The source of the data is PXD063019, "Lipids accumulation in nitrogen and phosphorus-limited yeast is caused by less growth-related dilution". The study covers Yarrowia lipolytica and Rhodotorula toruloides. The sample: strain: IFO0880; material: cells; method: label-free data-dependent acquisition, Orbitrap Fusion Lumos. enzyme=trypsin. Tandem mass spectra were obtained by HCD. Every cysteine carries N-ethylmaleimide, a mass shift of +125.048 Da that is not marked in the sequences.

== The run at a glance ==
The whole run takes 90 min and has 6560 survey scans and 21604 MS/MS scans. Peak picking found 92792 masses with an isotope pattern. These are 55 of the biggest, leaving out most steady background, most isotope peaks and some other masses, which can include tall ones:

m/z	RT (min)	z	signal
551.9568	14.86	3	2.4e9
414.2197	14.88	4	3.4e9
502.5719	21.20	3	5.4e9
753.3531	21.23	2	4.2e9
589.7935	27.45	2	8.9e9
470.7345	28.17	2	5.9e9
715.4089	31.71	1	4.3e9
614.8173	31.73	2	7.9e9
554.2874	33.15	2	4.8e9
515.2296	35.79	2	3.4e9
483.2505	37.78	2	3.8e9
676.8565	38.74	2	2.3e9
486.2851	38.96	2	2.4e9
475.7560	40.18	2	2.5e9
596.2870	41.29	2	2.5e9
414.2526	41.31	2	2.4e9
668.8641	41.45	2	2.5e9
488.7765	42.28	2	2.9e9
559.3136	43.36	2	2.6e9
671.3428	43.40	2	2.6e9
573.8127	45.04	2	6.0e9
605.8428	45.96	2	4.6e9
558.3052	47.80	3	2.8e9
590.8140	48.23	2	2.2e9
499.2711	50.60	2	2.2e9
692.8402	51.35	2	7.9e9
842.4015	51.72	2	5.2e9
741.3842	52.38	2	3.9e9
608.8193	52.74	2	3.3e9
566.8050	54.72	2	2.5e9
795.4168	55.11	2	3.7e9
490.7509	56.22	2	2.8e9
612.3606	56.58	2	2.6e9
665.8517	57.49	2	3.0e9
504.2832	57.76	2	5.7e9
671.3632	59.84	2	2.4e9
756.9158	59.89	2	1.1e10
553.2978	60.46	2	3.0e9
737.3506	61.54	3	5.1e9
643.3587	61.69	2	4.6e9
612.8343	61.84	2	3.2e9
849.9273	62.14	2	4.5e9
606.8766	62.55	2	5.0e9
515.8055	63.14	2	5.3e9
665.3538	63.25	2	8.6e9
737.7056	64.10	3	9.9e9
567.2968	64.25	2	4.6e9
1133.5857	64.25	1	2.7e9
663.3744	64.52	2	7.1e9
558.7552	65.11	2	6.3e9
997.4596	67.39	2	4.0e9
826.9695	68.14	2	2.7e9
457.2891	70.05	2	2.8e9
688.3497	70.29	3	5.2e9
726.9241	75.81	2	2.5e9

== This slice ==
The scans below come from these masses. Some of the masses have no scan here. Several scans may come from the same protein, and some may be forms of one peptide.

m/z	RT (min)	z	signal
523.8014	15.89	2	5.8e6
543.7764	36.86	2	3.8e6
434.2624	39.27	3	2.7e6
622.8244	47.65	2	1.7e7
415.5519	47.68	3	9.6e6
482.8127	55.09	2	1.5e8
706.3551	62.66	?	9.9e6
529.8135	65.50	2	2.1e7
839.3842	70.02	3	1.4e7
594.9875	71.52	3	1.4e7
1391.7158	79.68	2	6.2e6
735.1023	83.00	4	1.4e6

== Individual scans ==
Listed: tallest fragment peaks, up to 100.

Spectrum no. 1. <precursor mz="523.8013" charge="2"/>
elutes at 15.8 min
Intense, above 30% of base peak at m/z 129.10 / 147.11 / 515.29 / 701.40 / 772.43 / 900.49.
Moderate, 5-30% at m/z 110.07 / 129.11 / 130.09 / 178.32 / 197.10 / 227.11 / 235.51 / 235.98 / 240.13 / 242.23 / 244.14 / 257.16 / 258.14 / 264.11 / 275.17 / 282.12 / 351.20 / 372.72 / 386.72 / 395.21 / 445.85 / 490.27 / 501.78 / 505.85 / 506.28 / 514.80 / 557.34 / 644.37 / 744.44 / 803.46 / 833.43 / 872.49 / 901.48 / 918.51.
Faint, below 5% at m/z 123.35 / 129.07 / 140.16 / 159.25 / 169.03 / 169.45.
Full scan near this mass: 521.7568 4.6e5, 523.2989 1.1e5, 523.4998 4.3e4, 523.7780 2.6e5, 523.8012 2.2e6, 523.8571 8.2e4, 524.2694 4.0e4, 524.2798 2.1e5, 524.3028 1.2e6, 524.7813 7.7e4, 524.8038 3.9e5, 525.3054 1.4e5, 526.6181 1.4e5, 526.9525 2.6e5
Rank 1: SRLTVSGAQK
Certainty: high, 90%
From: Pentatricopeptide repeat protein (Rt10032_c05g2466, A0A511KDH9)
Peak identities: 900.49: b9 | 772.43: b8 | 515.29: precursor-NH3^2 | 129.10: y1-H2O | 147.11: y1 | 701.40: b7 | 744.44: a8 | 258.14: y2-NH3 | 130.09: y1-NH3 | 514.80: precursor-H2O^2 | 557.34: b5 | 257.16: y2-H2O | 803.46: y8 | 275.17: y2 | 644.37: b6 | 386.72: b8^2 | 490.27: y5 | 227.11: b2-NH3 | 351.20: b7^2 | 244.14: b2 | 129.07: int GA

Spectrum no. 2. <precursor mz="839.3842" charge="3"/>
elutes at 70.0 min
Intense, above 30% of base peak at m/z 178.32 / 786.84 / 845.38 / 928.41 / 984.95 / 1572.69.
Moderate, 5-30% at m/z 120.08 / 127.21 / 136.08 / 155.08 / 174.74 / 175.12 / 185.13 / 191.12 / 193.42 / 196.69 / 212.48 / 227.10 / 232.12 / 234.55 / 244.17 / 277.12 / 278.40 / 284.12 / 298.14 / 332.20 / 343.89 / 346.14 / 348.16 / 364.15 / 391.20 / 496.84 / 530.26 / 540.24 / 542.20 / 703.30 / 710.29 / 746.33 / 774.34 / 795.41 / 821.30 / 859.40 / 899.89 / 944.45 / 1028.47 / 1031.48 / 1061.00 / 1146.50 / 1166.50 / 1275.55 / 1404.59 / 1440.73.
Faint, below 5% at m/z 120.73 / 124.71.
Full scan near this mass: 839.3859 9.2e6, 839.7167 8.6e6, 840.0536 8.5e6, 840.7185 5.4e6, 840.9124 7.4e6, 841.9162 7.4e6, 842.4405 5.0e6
Rank 1: IAFESIGPEPAEEDSVAAYCHR
Certainty: very high, 99%
From: BY PROTMAP: gi|472588188|gb|EMS25660.1| nucleoporin [Rhodosporidium toruloides NP11] gi|647395974|emb|CDR37945.1| RHTO0S03e01200g1_1 [Rhodosporidium toruloides] (FGENESH: predicted gene_8.77, A0A0K3CMG7)
Peak identities: 786.84: y13^2 | 928.41: y16^2 | 845.38: y6 | 984.95: y17^2 | 899.89: y15^2 | 774.34: y5 | 1275.55: y10 | 120.08: F immonium | 185.13: b2 | 1146.50: y9 | 1028.47: y18^2 | 1031.48: y8 | 944.45: y7 | 1404.59: y11 | 530.26: b5-H2O | 703.30: y4 | 298.14: int EPA | 277.12: int FE | 332.20: b3 | 364.15: int FES | 346.14: int FES-H2O | 540.24: y3 | 175.12: y1 | 284.12: int GPE | 348.16: int AFE | 136.08: Y immonium | 155.08: int GP | 227.10: int PE

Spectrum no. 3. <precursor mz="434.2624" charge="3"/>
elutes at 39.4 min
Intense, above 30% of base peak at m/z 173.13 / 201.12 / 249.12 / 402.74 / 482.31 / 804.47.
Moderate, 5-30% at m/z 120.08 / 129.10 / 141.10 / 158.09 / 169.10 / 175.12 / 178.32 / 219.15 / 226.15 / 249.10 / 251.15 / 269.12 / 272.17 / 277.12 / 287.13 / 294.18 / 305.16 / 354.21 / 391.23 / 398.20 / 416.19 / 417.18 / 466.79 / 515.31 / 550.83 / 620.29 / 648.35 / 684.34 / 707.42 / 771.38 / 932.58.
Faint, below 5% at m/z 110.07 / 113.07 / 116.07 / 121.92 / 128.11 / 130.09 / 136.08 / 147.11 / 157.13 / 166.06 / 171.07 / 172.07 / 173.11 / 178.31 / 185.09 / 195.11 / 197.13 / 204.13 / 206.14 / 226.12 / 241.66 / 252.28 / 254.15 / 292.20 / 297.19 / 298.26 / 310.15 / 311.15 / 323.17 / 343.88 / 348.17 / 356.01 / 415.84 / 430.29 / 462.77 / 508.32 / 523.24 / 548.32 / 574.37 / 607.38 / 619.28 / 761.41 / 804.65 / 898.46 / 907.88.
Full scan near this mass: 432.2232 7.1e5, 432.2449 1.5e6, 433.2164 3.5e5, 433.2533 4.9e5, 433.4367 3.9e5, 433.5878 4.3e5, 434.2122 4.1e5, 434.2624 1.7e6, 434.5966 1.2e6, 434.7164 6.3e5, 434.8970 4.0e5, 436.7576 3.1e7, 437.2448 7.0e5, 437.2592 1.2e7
Rank 1: SLAPKPPQPLPR
Certainty: very high, 99%
From: BY PROTMAP: gi|472588188|gb|EMS25660.1| nucleoporin [Rhodosporidium toruloides NP11] gi|647395974|emb|CDR37945.1| RHTO0S03e01200g1_1 [Rhodosporidium toruloides] (FGENESH: predicted gene_8.77, A0A0K3CMG7)
Peak identities: 402.74: y7^2 | 173.13: a2 | 804.47: y7 | 201.12: b2 | 482.31: y4 | 550.83: y10^2 | 226.15: int PK | 707.42: y6 | 466.79: y8^2 | 158.09: y1-NH3 | 515.31: b10^2 | 272.17: y2 | 141.10: int AP-CO | 354.21: y6^2 | 169.10: int AP | 175.12: y1 | 932.58: y8 | 297.19: int APK | 323.17: int PPQ | 195.11: int PP | 254.15: b3-H2O | 548.32: int PKPPQ | 607.38: y11^2 | 343.88: y9^3 | 226.12: int PQ | 241.66: y4^2

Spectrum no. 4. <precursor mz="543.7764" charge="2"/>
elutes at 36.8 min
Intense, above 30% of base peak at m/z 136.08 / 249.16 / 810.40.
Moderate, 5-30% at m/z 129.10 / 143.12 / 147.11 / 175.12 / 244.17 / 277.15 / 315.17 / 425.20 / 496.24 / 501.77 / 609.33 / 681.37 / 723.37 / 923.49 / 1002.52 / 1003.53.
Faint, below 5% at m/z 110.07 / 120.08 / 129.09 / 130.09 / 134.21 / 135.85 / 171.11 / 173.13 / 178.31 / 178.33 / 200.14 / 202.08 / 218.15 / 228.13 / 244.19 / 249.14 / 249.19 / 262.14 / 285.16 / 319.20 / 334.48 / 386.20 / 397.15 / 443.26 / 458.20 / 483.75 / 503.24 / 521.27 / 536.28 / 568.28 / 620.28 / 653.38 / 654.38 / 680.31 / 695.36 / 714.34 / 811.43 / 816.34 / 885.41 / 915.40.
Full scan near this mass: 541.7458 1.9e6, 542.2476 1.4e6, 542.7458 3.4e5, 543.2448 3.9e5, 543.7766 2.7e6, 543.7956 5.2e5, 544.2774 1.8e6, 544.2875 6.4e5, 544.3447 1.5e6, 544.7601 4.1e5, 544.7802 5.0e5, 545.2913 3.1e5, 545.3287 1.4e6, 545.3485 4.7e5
Rank 1: YISNIAYDK
Certainty: very high, 99%
From: Pentatricopeptide repeat protein (Rt10032_c05g2466, A0A511KDH9)
Peak identities: 810.40: y7 | 249.16: a2 | 136.08: Y immonium | 923.49: y8 | 129.10: y1-H2O | 277.15: b2 | 496.24: y4 | 425.20: y3 | 147.11: y1 | 609.33: y5 | 315.17: int ISN | 723.37: y6 | 262.14: y2 | 130.09: y1-NH3 | 202.08: int SN | 386.20: int SNIA | 200.14: int NI-CO | 228.13: int NI

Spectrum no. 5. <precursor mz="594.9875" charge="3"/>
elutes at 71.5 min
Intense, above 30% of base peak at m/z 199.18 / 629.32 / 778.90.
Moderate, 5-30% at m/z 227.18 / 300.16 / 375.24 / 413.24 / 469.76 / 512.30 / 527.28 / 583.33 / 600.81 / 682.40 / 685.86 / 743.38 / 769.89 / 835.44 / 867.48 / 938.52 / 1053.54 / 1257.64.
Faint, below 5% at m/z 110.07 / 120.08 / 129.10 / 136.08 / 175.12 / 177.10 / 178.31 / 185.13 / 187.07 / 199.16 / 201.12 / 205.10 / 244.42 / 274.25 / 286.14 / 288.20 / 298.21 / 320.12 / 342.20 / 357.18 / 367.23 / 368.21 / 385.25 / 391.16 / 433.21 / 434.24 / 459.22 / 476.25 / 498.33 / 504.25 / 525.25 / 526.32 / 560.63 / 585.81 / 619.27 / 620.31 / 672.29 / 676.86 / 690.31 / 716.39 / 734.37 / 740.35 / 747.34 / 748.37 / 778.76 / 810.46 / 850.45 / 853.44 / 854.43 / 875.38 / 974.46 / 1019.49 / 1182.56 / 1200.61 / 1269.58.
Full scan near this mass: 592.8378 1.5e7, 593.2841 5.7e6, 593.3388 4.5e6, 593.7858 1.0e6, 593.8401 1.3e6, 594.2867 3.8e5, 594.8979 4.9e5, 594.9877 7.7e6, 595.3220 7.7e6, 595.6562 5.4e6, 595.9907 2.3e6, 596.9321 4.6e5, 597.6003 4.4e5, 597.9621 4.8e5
Rank 1: LIADLGFDAGQVAHSIR
Certainty: very high, 99%
From: Protein kinase domain-containing protein (FGENESH: predicted gene_14.36, A0A0K3CQ70)
Peak identities: 778.90: y15^2 | 199.18: a2 | 629.32: y12^2 | 685.86: y13^2 | 1053.54: y10 | 227.18: b2 | 743.38: y14^2 | 867.48: y8 | 938.52: y9 | 600.81: y11^2 | 512.30: y4 | 375.24: y3 | 682.40: y6 | 835.44: y16^2 | 1257.64: y12 | 527.28: y10^2 | 300.16: int IAD | 413.24: b4 | 469.76: y9^2 | 769.89: y15-H2O^2 | 175.12: y1 | 177.10: int GF-CO | 810.46: y7 | 120.08: F immonium | 357.18: int ADLG | 434.24: y8^2 | 205.10: int GF | 298.21: b3 | 201.12: int SI | 110.07: H immonium | 433.21: int DLGF | 320.12: int GFD | 676.86: y13-H2O^2 | 286.14: int DLG | 526.32: b5 | 734.37: y14-H2O^2 | 498.33: a5 | 187.07: int AD | 620.31: y12-H2O^2 | 288.20: y2 | 850.45: y8-NH3 | 185.13: int IA | 391.16: int GFDA | 385.25: a4

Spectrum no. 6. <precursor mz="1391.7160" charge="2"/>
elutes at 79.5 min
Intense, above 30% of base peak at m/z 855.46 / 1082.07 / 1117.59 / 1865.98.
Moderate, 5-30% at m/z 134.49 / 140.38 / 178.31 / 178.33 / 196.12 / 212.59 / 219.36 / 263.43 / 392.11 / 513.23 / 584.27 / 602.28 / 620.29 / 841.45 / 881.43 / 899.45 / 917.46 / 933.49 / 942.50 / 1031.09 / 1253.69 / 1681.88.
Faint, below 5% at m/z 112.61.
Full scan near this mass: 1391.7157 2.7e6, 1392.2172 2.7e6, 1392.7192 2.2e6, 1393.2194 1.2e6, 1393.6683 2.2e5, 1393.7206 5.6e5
Rank 1: STTSTAAPSLPSPSPFPTLSPPSQASLR
Certainty: high, 90%
From: BY PROTMAP: gi|472588188|gb|EMS25660.1| nucleoporin [Rhodosporidium toruloides NP11] gi|647395974|emb|CDR37945.1| RHTO0S03e01200g1_1 [Rhodosporidium toruloides] (FGENESH: predicted gene_8.77, A0A0K3CMG7)
Peak identities: 1082.07: y21^2 | 1865.98: y18 | 855.46: y8 | 1117.59: y22^2 | 933.49: y18^2 | 942.50: y9 | 1253.69: y12 | 899.45: b10-H2O | 1681.88: y16 | 917.46: b10 | 602.28: b7-H2O | 841.45: y16^2 | 620.29: b7

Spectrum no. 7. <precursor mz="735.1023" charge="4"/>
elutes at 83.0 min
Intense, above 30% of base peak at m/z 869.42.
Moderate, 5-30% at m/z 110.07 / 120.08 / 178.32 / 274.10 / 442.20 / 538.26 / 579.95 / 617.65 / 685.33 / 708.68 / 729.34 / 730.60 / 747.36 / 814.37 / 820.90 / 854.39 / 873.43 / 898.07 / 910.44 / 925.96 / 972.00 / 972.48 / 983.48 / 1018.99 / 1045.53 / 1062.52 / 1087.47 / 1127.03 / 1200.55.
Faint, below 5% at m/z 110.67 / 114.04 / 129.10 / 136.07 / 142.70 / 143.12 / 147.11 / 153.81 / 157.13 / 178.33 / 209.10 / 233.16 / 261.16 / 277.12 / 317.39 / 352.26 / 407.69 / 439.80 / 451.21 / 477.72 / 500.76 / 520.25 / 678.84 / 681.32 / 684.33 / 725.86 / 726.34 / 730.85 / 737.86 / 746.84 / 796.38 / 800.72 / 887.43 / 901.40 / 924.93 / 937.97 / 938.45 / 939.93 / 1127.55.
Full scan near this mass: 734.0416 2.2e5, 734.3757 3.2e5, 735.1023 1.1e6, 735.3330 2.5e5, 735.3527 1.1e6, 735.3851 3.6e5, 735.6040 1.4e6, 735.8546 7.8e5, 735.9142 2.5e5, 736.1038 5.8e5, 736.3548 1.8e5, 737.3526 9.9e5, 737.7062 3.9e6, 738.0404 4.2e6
Rank 1: HAESLFESADLPFHRPTDYFAEMVK
Certainty: very high, 99%
From: BY PROTMAP: gi|472586290|gb|EMS23818.1| rRNA processing protein [Rhodosporidium toruloides NP11] gi|647397624|emb|CDR40811.1| RHTO0S05e07514g1_1 [Rhodosporidium toruloides] (FGENESH: predicted gene_12.169, A0A0K3CME6)
Peak identities: 869.42: b15^2 | 1087.47: b10 | 1062.52: y18^2 | 983.48: y16^2 | 579.95: b15^3 | 685.33: b6 | 617.65: y15^3 | 925.96: y15^2 | 1018.99: y17^2 | 814.37: b7 | 854.39: b22^3 | 120.08: F immonium | 730.60: precursor-H2O^4 | 1200.55: b11 | 538.26: b5 | 747.36: y12^2 | 1127.03: y19^2 | 820.90: y13^2 | 898.07: b23^3 | 708.68: y18^3 | 442.20: b8-H2O^2 | 910.44: y23^3 | 110.07: H immonium | 274.10: int SAD | 261.16: int LF | 136.07: Y immonium | 407.69: b7^2 | 887.43: y7 | 678.84: y11^2 | 233.16: int LF-CO | 147.11: y1 | 451.21: b8^2 | 800.72: y20^3 | 901.40: b8 | 209.10: b2 | 520.25: b5-H2O | 477.72: b9-H2O^2 | 684.33: b18^3 | 730.85: precursor-NH3^4 | 129.10: y1-H2O | 277.12: int FE

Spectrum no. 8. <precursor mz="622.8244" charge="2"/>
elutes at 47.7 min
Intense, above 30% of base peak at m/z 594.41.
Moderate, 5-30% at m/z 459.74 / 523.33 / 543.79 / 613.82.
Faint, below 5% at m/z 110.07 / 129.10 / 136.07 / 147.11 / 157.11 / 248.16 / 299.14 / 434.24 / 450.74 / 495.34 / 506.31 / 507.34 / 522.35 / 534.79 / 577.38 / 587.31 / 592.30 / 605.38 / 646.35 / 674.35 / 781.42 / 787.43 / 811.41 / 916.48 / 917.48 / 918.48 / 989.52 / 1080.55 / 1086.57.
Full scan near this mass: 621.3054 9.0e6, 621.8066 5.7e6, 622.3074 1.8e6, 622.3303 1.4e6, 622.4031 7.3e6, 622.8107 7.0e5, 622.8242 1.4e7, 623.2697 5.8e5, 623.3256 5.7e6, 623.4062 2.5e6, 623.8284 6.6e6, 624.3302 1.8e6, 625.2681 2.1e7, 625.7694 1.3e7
Rank 1: ASPAHSLFWTK
Certainty: very high, 99%
From: BY PROTMAP: gi|472588188|gb|EMS25660.1| nucleoporin [Rhodosporidium toruloides NP11] gi|647395974|emb|CDR37945.1| RHTO0S03e01200g1_1 [Rhodosporidium toruloides] (FGENESH: predicted gene_8.77, A0A0K3CMG7)
Peak identities: 543.79: y9^2 | 613.82: precursor-H2O^2 | 459.74: y7^2 | 918.48: y7 | 781.42: y6 | 587.31: y10^2 | 1086.57: y9 | 534.79: y9-H2O^2 | 248.16: y2 | 989.52: y8 | 147.11: y1 | 129.10: y1-H2O | 110.07: H immonium | 811.41: b8 | 434.24: y3 | 450.74: y7-H2O^2

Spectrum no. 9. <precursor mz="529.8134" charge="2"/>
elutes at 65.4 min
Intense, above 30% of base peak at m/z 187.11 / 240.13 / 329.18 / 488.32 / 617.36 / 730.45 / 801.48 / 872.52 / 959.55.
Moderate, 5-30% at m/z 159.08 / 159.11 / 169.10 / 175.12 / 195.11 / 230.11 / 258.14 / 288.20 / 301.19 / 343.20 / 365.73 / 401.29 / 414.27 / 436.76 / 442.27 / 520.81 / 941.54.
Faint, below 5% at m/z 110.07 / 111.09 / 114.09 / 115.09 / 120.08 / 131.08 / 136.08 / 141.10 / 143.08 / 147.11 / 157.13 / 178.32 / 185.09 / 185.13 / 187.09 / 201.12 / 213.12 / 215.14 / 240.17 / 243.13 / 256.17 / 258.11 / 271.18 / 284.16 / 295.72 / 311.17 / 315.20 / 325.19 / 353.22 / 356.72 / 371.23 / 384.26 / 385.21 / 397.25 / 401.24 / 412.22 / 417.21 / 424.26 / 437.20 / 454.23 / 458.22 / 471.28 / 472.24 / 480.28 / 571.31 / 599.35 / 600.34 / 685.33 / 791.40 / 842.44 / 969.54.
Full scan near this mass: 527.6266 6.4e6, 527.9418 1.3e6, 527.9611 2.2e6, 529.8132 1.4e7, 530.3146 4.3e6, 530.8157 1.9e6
Rank 1: VSAAIESLLR
Certainty: very high, 99%
From: BY PROTMAP: gi|472588188|gb|EMS25660.1| nucleoporin [Rhodosporidium toruloides NP11] gi|647395974|emb|CDR37945.1| RHTO0S03e01200g1_1 [Rhodosporidium toruloides] (FGENESH: predicted gene_8.77, A0A0K3CMG7)
Peak identities: 617.36: y5 | 872.52: y8 | 730.45: y6 | 801.48: y7 | 959.55: y9 | 240.13: b3-H2O | 488.32: y4 | 187.11: b2 | 329.18: b4 | 159.11: a2 | 169.10: b2-H2O | 258.14: b3 | 230.11: int SAA | 175.12: y1 | 365.73: y6^2 | 343.20: int SAAI | 301.19: a4 | 442.27: b5 | 288.20: y2 | 414.27: a5 | 941.54: y9-H2O | 401.29: y3 | 520.81: precursor-H2O^2 | 159.08: int SA | 436.76: y8^2 | 157.13: int AI-CO | 131.08: int SA-CO | 256.17: int AAI | 143.08: int AA | 243.13: int IE | 599.35: y5-H2O | 480.28: y9^2 | 311.17: b4-H2O | 115.09: int AA-CO | 424.26: b5-H2O | 185.13: int AI | 215.14: int IE-CO | 356.72: y6-H2O^2 | 571.31: b6 | 201.12: int SL | 271.18: y2-NH3 | 384.26: y3-NH3

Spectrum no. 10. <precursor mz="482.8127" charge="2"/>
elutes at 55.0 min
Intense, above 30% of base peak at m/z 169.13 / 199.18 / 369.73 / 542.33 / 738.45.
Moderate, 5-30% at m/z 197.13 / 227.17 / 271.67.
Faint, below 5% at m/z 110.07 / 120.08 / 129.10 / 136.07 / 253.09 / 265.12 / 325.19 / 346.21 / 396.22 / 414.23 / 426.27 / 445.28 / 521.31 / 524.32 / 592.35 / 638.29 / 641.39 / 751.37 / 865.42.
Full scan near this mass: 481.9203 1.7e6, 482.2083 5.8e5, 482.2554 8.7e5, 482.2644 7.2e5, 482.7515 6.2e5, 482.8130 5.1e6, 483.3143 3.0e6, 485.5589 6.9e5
Rank 1: LLPVPVGAAK
Certainty: very high, 99%
From: Pentatricopeptide repeat protein (Rt10032_c05g2466, A0A511KDH9)
Peak identities: 542.33: y6 | 738.45: y8 | 369.73: y8^2 | 199.18: a2 | 169.13: int PV-CO | 197.13: int PV | 227.17: b2 | 271.67: y6^2 | 641.39: y7 | 346.21: y4 | 396.22: int PVGAA | 325.19: int PVGA | 426.27: y9^2 | 129.10: y1-H2O | 521.31: int PVPVGA | 445.28: y5

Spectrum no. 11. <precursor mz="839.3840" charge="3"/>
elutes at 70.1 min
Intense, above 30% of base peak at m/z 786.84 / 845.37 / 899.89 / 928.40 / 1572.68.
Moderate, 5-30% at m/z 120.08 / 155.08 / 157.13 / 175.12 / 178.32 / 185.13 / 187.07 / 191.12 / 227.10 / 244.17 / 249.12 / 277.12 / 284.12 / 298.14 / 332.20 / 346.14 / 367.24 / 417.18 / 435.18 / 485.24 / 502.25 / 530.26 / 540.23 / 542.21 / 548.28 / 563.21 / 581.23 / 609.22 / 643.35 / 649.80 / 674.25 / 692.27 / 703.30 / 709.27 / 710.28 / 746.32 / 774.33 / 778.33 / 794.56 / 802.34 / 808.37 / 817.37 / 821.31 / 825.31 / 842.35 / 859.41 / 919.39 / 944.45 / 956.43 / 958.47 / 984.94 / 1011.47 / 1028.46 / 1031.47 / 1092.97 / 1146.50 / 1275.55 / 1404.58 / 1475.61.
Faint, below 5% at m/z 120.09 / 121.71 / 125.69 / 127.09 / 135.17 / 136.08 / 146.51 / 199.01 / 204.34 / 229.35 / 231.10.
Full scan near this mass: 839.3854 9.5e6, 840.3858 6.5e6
The same precursor as scan 2 and at about the same time. Shared peaks include that scan's y9, y10, y11, y13^2, y15^2, y16^2, y17^2 and y18^2.
Rank 1: IAFESIGPEPAEEDSVAAYCHR
Certainty: very high, 99%
From: BY PROTMAP: gi|472588188|gb|EMS25660.1| nucleoporin [Rhodosporidium toruloides NP11] gi|647395974|emb|CDR37945.1| RHTO0S03e01200g1_1 [Rhodosporidium toruloides] (FGENESH: predicted gene_8.77, A0A0K3CMG7)
Peak identities: 928.40: y16^2 | 786.84: y13^2 | 899.89: y15^2 | 1572.68: b15 | 845.37: y6 | 1028.46: y18^2 | 774.33: y5 | 1031.47: y8 | 703.30: y4 | 1404.58: y11 | 120.08: F immonium | 984.94: y17^2 | 1275.55: y10 | 1146.50: y9 | 540.23: y3 | 530.26: b5-H2O | 1475.61: y12 | 332.20: b3 | 277.12: int FE | 1092.97: y19^2 | 185.13: b2 | 944.45: y7 | 249.12: int FE-CO | 919.39: y16-H2O^2 | 542.21: int PAEED | 643.35: b6-H2O | 778.33: y13-NH3^2 | 227.10: int PE | 298.14: int EPA | 548.28: b5 | 284.12: int GPE | 842.35: y14-H2O^2 | 175.12: y1 | 155.08: int GP | 157.13: a2 | 127.09: int GP-CO | 136.08: Y immonium

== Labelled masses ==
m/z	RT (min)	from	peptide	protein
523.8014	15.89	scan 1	SRLTVSGAQK	Pentatricopeptide repeat protein (A0A511KDH9)
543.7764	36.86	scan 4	YISNIAYDK	Pentatricopeptide repeat protein (A0A511KDH9)
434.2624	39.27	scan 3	SLAPKPPQPLPR	BY PROTMAP: gi|472588188|gb|EMS25660.1| nucleoporin [Rhodosporidium toruloides NP11] gi|647395974|emb|CDR37945.1| RHTO0S03e01200g1_1 [Rhodosporidium toruloides] (A0A0K3CMG7)
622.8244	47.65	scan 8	ASPAHSLFWTK	BY PROTMAP: gi|472588188|gb|EMS25660.1| nucleoporin [Rhodosporidium toruloides NP11] gi|647395974|emb|CDR37945.1| RHTO0S03e01200g1_1 [Rhodosporidium toruloides] (A0A0K3CMG7)
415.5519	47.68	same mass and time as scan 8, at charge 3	ASPAHSLFWTK	BY PROTMAP: gi|472588188|gb|EMS25660.1| nucleoporin [Rhodosporidium toruloides NP11] gi|647395974|emb|CDR37945.1| RHTO0S03e01200g1_1 [Rhodosporidium toruloides] (A0A0K3CMG7)
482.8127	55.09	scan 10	LLPVPVGAAK	Pentatricopeptide repeat protein (A0A511KDH9)
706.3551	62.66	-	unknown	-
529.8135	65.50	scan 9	VSAAIESLLR	BY PROTMAP: gi|472588188|gb|EMS25660.1| nucleoporin [Rhodosporidium toruloides NP11] gi|647395974|emb|CDR37945.1| RHTO0S03e01200g1_1 [Rhodosporidium toruloides] (A0A0K3CMG7)
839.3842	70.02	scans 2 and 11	IAFESIGPEPAEEDSVAAYCHR	BY PROTMAP: gi|472588188|gb|EMS25660.1| nucleoporin [Rhodosporidium toruloides NP11] gi|647395974|emb|CDR37945.1| RHTO0S03e01200g1_1 [Rhodosporidium toruloides] (A0A0K3CMG7)
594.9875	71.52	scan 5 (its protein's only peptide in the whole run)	LIADLGFDAGQVAHSIR	Protein kinase domain-containing protein (A0A0K3CQ70) (rests on one peptide)
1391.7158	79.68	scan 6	STTSTAAPSLPSPSPFPTLSPPSQASLR	BY PROTMAP: gi|472588188|gb|EMS25660.1| nucleoporin [Rhodosporidium toruloides NP11] gi|647395974|emb|CDR37945.1| RHTO0S03e01200g1_1 [Rhodosporidium toruloides] (A0A0K3CMG7)
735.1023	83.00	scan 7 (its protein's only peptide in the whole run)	HAESLFESADLPFHRPTDYFAEMVK	BY PROTMAP: gi|472586290|gb|EMS23818.1| rRNA processing protein [Rhodosporidium toruloides NP11] gi|647397624|emb|CDR40811.1| RHTO0S05e07514g1_1 [Rhodosporidium toruloides] (A0A0K3CME6) (rests on one peptide)

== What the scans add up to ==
- Scans 1, 4 and 10: 3 peptides of Pentatricopeptide repeat protein (Rt10032_c05g2466, A0A511KDH9). These scans cover residues 11-19, 121-130 and 228-237 of its 1031 residues.
- Scans 2, 3, 6, 8, 9 and 11: 5 peptides of BY PROTMAP: gi|472588188|gb|EMS25660.1| nucleoporin [Rhodosporidium toruloides NP11] gi|647395974|emb|CDR37945.1| RHTO0S03e01200g1_1 [Rhodosporidium toruloides] (FGENESH: predicted gene_8.77, A0A0K3CMG7). These scans cover residues 182-192, 1163-1174, 1235-1256, 1539-1548 and 1898-1925 of its 2003 residues.